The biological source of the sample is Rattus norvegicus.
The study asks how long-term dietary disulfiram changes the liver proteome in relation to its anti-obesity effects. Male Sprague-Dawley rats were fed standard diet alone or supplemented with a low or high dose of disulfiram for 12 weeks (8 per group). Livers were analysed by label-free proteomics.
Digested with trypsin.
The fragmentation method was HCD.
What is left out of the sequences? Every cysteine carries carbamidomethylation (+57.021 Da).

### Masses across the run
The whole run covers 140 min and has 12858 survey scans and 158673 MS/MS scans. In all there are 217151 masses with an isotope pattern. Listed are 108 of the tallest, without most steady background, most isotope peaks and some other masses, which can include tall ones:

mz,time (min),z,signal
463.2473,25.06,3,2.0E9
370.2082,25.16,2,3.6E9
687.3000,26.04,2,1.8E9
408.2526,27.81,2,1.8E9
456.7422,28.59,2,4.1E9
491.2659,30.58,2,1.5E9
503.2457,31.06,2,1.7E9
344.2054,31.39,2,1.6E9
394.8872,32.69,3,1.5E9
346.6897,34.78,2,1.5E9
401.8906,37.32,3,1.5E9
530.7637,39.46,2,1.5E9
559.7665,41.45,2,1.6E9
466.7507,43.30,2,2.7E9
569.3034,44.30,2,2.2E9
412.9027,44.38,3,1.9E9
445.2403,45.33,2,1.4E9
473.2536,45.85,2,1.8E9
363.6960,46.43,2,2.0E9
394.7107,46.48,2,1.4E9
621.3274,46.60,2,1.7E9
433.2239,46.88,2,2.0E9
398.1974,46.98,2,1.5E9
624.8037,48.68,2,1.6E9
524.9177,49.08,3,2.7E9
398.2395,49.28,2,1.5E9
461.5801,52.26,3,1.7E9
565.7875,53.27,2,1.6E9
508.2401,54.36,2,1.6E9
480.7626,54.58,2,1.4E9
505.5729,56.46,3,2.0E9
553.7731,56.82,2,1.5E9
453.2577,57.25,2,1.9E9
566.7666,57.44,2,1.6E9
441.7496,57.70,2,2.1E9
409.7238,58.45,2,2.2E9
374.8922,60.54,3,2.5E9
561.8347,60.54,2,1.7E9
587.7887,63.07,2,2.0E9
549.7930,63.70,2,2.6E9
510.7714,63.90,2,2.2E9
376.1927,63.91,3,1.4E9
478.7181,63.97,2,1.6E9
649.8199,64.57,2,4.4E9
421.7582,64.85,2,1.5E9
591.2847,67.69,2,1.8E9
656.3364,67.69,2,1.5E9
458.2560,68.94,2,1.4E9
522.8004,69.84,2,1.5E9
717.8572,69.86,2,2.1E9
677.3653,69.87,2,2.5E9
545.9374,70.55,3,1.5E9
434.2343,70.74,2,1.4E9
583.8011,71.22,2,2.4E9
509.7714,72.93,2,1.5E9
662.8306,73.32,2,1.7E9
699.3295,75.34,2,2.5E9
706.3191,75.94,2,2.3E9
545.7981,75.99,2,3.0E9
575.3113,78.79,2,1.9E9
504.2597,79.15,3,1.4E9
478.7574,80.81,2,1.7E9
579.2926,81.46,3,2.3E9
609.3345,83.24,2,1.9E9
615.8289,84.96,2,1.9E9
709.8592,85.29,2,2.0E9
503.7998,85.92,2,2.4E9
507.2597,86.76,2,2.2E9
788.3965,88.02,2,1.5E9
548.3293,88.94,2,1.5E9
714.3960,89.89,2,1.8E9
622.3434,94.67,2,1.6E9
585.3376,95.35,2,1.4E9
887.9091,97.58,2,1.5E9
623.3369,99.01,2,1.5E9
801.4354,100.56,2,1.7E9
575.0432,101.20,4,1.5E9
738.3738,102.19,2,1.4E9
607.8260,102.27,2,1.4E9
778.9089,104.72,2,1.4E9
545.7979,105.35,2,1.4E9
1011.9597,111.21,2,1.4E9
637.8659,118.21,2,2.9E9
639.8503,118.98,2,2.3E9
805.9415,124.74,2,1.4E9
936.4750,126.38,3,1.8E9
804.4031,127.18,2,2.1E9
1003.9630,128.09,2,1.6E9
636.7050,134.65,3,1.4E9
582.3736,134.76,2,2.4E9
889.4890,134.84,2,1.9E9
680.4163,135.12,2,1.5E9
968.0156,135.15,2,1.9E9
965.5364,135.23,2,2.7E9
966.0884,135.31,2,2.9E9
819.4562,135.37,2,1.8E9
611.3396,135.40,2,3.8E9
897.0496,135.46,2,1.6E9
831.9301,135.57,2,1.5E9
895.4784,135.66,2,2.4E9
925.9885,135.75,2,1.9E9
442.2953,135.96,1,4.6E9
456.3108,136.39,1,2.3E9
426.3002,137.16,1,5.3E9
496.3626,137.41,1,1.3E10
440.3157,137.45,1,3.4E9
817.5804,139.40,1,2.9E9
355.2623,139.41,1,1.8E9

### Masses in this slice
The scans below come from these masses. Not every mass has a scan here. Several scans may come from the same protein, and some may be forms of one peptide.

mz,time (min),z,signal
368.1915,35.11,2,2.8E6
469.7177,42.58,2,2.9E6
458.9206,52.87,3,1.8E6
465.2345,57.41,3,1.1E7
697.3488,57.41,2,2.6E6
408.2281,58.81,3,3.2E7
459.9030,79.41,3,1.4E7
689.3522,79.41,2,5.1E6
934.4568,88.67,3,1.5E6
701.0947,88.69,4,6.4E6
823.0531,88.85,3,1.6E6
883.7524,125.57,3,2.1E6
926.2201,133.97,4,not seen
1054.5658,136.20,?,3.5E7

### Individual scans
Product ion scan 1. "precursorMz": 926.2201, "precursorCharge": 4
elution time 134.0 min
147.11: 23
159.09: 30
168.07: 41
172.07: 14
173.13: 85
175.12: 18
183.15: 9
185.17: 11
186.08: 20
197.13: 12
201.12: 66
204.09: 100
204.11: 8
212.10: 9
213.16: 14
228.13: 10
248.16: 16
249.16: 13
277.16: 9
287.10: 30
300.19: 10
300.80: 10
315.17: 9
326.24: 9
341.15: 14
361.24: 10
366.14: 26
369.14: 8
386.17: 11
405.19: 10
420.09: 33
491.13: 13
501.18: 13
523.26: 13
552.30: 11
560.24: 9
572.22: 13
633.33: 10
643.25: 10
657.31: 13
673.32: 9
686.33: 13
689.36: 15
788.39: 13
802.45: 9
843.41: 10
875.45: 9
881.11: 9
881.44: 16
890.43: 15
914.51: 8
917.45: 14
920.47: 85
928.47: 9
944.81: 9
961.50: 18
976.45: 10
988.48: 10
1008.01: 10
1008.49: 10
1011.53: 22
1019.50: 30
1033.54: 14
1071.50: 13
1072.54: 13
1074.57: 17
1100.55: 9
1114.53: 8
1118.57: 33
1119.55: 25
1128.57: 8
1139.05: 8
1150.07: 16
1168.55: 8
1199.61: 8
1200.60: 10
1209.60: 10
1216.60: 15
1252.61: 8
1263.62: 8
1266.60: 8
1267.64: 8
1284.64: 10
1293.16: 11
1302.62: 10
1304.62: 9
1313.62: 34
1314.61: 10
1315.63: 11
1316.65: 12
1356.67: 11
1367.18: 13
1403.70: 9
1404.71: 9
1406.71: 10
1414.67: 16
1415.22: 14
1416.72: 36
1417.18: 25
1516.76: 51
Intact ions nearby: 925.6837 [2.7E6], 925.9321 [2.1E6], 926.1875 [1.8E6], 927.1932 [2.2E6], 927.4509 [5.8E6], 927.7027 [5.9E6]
Ion assignments: y1+ at 147.11, immonium W at 159.09, b2+ at 228.13, y2+ at 248.16, b3+ at 315.17, y3+ at 361.24, b5+ at 523.26, int(PFEAD) at 560.24, int(PFEADI) at 673.32, b6+ at 686.33, y16-NH3++ at 881.44, b24+++ at 890.43, y8+ at 920.47, y18++ at 1008.01, b9+ at 1019.50, y9+ at 1033.54, b10-H2O+ at 1100.55, b30+++ at 1114.53, b10+ at 1118.57, y21++ at 1150.07, y22++ at 1199.61, b21-H2O++ at 1200.60, b21++ at 1209.60, b23++ at 1266.60, y12-NH3+ at 1267.64, y12+ at 1284.64, b11+ at 1304.62, b12+ at 1403.70, b12+ isotope at 1404.71
Best hit: INSAHYYAVVWVNGIHVVEHEGGHLPFEADITK
ID confidence: near certain
Protein: Beta-glucuronidase (Gusb, P06760)

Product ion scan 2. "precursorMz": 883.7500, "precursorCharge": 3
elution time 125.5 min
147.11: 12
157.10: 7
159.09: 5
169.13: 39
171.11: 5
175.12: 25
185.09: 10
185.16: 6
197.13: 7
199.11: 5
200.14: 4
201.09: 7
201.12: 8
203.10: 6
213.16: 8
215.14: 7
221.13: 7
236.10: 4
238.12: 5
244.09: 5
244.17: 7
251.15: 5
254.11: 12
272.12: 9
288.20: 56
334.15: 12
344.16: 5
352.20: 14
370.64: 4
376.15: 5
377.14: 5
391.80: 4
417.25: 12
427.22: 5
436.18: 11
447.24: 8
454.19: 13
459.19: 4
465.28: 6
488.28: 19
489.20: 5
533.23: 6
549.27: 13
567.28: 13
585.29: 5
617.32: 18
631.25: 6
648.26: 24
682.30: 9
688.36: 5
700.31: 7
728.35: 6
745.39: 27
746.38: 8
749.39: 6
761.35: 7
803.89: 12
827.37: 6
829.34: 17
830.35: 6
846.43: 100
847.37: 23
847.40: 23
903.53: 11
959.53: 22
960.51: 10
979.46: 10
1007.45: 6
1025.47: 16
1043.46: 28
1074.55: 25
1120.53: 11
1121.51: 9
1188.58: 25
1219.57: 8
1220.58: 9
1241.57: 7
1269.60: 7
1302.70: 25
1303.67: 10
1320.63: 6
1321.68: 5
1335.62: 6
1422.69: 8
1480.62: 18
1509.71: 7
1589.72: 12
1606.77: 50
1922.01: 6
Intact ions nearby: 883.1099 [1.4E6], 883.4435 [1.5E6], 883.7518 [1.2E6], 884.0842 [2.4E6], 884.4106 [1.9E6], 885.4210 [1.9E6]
Ion assignments: int(PS-CO) at 157.10, int(PV-CO) at 169.13, int(PT-CO) at 171.11, y1+ at 175.12, int(PS) at 185.09, int(PV) at 197.13, int(PT) at 199.11, int(EA) at 201.09, int(TL) at 215.14, int(PSS-H2O) at 254.11, int(PSS) at 272.12, y2+ at 288.20, int(M(+15.99)PV) at 344.16, int(LDM(+15.99)) at 376.15, int(FND) at 377.14, y3+ at 417.25, int(PTLD) at 427.22, int(SSFN) at 436.18, b5-H2O+ at 454.19, int(DM(+15.99)PV) at 459.19, y4+ at 488.28, b6-H2O+ at 567.28, b6+ at 585.29, y5+ at 617.32, int(PSSFND) at 648.26, b7-H2O+ at 682.30, b7+ at 700.31, y6-NH3+ at 728.35, y6+ at 745.39, y14++ at 803.89, b8-H2O+ at 829.34, y7+ at 846.43, y8+ at 959.53, b10-H2O+ at 1025.47, b10+ at 1043.46, y9+ at 1074.55, y10+ at 1188.58, y12+ at 1422.69, y13+ at 1509.71, y14-NH3+ at 1589.72, y14+ at 1606.77
Best hit: ESGPTLDM(+15.99)PVPSSFNDITQEAELR
ID confidence: near certain
Protein: Beta-glucuronidase (Gusb, P06760)

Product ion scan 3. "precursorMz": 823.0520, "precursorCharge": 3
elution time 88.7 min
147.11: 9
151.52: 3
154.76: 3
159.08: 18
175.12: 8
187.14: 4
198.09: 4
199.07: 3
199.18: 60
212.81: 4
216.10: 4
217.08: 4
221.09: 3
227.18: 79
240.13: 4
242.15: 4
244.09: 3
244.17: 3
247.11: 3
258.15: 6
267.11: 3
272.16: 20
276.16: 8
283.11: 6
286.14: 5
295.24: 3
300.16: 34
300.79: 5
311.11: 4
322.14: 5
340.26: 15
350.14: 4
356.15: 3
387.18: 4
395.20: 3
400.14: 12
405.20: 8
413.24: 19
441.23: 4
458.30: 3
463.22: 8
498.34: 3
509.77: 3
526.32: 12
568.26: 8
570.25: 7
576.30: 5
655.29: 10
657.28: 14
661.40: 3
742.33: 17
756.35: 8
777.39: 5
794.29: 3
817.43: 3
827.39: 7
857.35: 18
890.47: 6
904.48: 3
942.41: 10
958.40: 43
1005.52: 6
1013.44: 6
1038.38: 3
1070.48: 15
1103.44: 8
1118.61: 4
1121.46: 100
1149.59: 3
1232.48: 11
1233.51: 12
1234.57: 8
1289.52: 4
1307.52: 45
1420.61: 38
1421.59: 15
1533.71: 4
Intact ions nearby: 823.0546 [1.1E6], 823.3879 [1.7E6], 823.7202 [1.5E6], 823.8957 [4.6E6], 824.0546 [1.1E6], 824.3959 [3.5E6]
Ion assignments: b2-CH4SO+ at 247.11, a2+ at 283.11, b2+ at 311.11, y3+ at 400.14, y8-H2O++ at 405.20, b8++ at 509.77, y5+ at 570.25, y6+ at 657.28, y7+ at 756.35, b6+ at 777.39, y8+ at 827.39, b7+ at 890.47, y9+ at 942.41, y10+ at 1013.44, y11+ at 1070.48, y12+ at 1233.51
Best hit: M(+15.99)YQKPIIQSEYGADAVSGLHED
ID confidence: very likely
Protein: Beta-glucuronidase (Gusb, P06760)

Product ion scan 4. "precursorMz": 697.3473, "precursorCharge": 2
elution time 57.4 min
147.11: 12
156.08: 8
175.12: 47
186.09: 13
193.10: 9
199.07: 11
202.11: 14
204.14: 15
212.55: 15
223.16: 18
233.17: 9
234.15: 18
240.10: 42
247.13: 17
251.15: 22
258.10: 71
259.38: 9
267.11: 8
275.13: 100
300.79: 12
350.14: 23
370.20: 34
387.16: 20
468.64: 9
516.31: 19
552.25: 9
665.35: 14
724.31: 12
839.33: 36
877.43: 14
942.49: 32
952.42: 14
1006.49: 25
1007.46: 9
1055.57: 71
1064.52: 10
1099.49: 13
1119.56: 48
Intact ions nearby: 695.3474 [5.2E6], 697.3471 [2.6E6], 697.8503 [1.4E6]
Ion assignments: y1+ at 175.12, a2+ at 247.13, b2+ at 275.13, b3-H2O+ at 370.20, y4+ at 516.31, precursor-CH4SO++ at 665.35, y8-CH4SO+ at 942.49, y8+ at 1006.49, y9-CH4SO+ at 1055.57, y9+ at 1119.56
Best hit: HHLEVM(+15.99)DELVR
ID confidence: near certain
Protein: Beta-glucuronidase (Gusb, P06760)

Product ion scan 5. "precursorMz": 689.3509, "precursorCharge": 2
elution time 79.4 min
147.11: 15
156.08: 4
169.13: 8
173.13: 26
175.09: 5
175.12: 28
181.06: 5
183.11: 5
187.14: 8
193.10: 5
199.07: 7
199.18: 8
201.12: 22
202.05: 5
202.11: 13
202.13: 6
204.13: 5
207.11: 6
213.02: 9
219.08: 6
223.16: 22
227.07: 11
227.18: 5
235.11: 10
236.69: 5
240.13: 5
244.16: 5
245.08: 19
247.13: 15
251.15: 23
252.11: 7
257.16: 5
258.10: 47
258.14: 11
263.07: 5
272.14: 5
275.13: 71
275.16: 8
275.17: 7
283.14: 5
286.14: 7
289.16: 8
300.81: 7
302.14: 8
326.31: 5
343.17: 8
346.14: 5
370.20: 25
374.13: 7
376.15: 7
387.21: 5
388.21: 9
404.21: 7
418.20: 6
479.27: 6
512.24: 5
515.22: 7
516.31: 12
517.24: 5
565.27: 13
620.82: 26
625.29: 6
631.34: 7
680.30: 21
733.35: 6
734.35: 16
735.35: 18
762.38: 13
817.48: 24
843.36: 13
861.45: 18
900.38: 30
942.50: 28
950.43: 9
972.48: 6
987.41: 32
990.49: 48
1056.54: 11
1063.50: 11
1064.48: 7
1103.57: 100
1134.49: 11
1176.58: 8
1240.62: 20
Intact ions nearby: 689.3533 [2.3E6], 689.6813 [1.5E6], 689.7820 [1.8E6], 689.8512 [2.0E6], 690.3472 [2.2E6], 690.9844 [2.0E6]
Against scan 4, this peptide measures about 15.99 Da lighter. The peaks in common include scan 4's b2+, y1+ and y4+. Shifted by that mass: that scan's y8+ to 990.49, y9+ to 1103.57.
Ion assignments: y1+ at 175.12, a2+ at 247.13, y2-NH3+ at 257.16, b2+ at 275.13, b3-H2O+ at 370.20, b3+ at 388.21, y4+ at 516.31, y10++ at 620.82, y5+ at 631.34, y6+ at 762.38, y7+ at 861.45, y8-H2O+ at 972.48, y8+ at 990.49, y9+ at 1103.57, y10+ at 1240.62
Best hit: HHLEVMDELVR
ID confidence: near certain
Protein: Beta-glucuronidase (Gusb, P06760)
Probable co-eluting peptide: EDFSGYDFENR, 2+, precursor 689.78. Ions: b2+ at 245.08, y2+ at 289.16, y3+ at 418.20, y4+ at 565.27, y5+ at 680.30, y6+ at 843.36, y7+ at 900.38, y8+ at 987.41

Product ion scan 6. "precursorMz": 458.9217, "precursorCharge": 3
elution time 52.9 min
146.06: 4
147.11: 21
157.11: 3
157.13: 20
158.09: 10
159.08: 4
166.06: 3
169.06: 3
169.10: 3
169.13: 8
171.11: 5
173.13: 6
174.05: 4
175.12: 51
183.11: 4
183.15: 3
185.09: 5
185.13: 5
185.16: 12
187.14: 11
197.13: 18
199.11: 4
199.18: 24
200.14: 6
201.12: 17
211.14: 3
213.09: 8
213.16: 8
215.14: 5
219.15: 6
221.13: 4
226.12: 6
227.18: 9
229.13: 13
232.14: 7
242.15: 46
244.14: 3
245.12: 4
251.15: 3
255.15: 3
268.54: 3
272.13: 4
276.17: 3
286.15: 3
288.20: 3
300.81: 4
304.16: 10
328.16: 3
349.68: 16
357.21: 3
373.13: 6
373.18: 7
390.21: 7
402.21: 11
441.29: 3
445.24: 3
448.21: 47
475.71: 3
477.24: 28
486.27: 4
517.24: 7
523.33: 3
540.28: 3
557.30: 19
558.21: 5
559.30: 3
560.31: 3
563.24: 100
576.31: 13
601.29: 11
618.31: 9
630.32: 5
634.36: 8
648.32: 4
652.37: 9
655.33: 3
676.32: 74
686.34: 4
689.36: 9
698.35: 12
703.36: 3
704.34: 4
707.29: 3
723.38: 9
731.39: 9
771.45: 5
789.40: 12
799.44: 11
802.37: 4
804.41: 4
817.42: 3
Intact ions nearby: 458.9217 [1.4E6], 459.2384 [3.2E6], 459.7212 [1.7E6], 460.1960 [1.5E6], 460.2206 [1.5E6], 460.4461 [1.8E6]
Ion assignments: y1-H2O+ at 157.11, y1-NH3+ at 158.09, a2+ at 171.11, y1+ at 175.12, b2+ at 199.11, y2+ at 276.17, y3-NH3+ at 373.18, y3+ at 390.21, y4+ at 477.24, y5+ at 576.31, b6+ at 652.37, y6+ at 723.38, a7+ at 771.45, b7+ at 799.44
Best hit: PTRPVTFVSNTR
ID confidence: near certain
Protein: Beta-glucuronidase (Gusb, P06760)

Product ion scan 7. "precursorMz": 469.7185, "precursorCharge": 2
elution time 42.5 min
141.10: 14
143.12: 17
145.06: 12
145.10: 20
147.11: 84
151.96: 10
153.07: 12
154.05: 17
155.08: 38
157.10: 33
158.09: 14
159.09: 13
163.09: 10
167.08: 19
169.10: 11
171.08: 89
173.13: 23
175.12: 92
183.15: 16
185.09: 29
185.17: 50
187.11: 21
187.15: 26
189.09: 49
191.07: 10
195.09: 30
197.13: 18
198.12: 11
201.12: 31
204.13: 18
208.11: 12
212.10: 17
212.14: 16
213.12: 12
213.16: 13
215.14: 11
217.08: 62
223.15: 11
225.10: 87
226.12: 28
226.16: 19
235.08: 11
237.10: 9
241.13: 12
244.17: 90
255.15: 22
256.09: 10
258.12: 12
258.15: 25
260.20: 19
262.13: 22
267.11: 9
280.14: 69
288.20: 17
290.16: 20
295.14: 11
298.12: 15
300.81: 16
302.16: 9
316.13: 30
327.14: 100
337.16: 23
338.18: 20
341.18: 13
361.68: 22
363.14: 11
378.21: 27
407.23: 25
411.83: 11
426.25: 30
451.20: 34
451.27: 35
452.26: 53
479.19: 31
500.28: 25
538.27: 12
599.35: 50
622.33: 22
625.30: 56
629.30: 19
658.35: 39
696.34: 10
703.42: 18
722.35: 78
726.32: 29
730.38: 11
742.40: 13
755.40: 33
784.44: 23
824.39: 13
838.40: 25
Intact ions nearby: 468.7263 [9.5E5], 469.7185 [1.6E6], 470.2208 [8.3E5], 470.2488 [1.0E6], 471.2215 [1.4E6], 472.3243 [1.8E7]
Ion assignments: y1+ at 147.11, a2+ at 189.09, b2+ at 217.08, y2-H2O+ at 226.16, y2+ at 244.17, y6++ at 361.68, y3+ at 407.23, y4+ at 538.27, y5+ at 625.30, y6+ at 722.35
Best hit: TDPSMYPK
ID confidence: near certain
Protein: Beta-glucuronidase (Gusb, P06760)

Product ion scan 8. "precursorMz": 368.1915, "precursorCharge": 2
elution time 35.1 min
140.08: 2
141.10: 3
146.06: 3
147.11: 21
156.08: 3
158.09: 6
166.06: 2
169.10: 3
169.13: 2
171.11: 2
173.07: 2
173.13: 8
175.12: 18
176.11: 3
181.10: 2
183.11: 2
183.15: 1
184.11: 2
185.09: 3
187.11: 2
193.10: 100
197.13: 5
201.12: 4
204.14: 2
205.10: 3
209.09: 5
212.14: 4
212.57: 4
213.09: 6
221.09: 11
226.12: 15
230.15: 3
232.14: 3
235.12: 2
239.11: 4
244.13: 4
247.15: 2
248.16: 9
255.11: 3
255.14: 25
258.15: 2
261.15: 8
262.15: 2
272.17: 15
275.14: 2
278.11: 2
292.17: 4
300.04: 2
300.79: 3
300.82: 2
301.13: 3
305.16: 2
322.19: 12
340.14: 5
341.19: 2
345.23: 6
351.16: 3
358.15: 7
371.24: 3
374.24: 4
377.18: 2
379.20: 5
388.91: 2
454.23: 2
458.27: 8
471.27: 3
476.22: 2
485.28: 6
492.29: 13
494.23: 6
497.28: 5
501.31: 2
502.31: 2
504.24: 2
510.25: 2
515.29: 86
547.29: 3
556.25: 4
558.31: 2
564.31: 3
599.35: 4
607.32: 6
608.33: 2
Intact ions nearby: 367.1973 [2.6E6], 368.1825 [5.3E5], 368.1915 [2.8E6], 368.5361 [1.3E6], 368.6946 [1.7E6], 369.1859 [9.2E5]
Ion assignments: y1-NH3+ at 158.09, int(SV-H2O) at 169.10, int(VP-CO) at 169.13, y1+ at 175.12, int(SV) at 187.11, a2+ at 193.10, int(VP) at 197.13, b2+ at 221.09, int(GSV-H2O) at 226.12, int(GSV) at 244.13, y2-NH3+ at 255.14, y5++ at 258.15, y2+ at 272.17, b3+ at 278.11, y3+ at 371.24, y4+ at 458.27, y5-H2O+ at 497.28, y5+ at 515.29
Best hit: GYGSVPR
ID confidence: very likely
Protein: Beta-glucuronidase (Gusb, P06760)

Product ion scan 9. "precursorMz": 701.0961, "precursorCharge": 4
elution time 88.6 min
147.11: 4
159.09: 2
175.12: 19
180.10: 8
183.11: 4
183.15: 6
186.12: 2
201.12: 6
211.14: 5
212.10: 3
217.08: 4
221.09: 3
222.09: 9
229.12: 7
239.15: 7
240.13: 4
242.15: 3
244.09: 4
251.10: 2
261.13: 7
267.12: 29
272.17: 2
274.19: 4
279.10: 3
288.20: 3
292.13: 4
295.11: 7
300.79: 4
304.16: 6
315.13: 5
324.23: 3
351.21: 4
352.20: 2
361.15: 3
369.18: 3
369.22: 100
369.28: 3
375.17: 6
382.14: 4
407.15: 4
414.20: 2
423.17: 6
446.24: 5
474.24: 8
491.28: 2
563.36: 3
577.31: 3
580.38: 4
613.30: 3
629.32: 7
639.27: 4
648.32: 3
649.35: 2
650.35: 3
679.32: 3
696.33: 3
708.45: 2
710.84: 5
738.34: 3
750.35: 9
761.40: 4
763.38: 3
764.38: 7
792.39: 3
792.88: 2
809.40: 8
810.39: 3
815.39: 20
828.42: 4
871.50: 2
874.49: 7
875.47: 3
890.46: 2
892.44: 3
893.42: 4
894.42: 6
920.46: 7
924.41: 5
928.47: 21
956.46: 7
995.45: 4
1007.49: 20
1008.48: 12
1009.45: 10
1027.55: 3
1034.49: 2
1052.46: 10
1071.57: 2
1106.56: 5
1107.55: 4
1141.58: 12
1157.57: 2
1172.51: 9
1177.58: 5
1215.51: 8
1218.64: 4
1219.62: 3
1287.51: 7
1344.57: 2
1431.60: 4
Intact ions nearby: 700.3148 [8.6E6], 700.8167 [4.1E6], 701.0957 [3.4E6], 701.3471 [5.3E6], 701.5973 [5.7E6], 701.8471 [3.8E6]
Ion assignments: y1+ at 175.12, int(GAD) at 244.09, a2+ at 267.12, y2+ at 272.17, int(YGA) at 292.13, b2+ at 295.11, int(GADA) at 315.13, int(PII) at 324.23, y3-H2O+ at 351.21, y3-NH3+ at 352.20, y3+ at 369.22, int(HED) at 382.14, int(YGAD) at 407.15, b3+ at 423.17, y14+++ at 474.24, y5+ at 613.30, b5+ at 648.32, y14++ at 710.84, y6+ at 750.35, b6+ at 761.40, b7+ at 874.49, y8+ at 920.46, y9+ at 1007.49, b9-H2O+ at 1071.57, y10+ at 1106.56, y11+ at 1177.58
Best hit: MYQKPIIQSEYGADAVSGLHEDPPR
ID confidence: near certain
Protein: Beta-glucuronidase (Gusb, P06760)
Probable co-eluting peptide: IM(+15.99)NVIGEPIDER, 2+, precursor 701.35. Ions: b2+ at 261.13, y2+ at 304.16, b3+ at 375.17, y7+ at 815.39, y8+ at 928.47, y10+ at 1141.58

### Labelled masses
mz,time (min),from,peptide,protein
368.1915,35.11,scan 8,GYGSVPR,Gusb
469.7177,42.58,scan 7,TDPSMYPK,Gusb
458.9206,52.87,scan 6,PTRPVTFVSNTR,Gusb
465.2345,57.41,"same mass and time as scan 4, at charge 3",HHLEVM(+15.99)DELVR,Gusb
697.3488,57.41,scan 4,HHLEVM(+15.99)DELVR,Gusb
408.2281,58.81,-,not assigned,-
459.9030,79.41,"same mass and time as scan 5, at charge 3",HHLEVMDELVR,Gusb
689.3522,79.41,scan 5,HHLEVMDELVR,Gusb
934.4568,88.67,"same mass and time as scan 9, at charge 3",MYQKPIIQSEYGADAVSGLHEDPPR,Gusb
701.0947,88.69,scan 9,MYQKPIIQSEYGADAVSGLHEDPPR,Gusb
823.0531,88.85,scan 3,M(+15.99)YQKPIIQSEYGADAVSGLHED,Gusb
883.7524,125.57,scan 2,ESGPTLDM(+15.99)PVPSSFNDITQEAELR,Gusb
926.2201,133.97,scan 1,INSAHYYAVVWVNGIHVVEHEGGHLPFEADITK,Gusb
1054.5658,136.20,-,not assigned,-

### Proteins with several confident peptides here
- Scans 1, 2, 3, 4, 5, 6, 7, 8 and 9: 8 peptides of Beta-glucuronidase (Gusb, P06760). These scans cover residues 70-93, 123-155, 189-196, 421-431, 471-482, 527-551 and 631-637 of its 648 residues.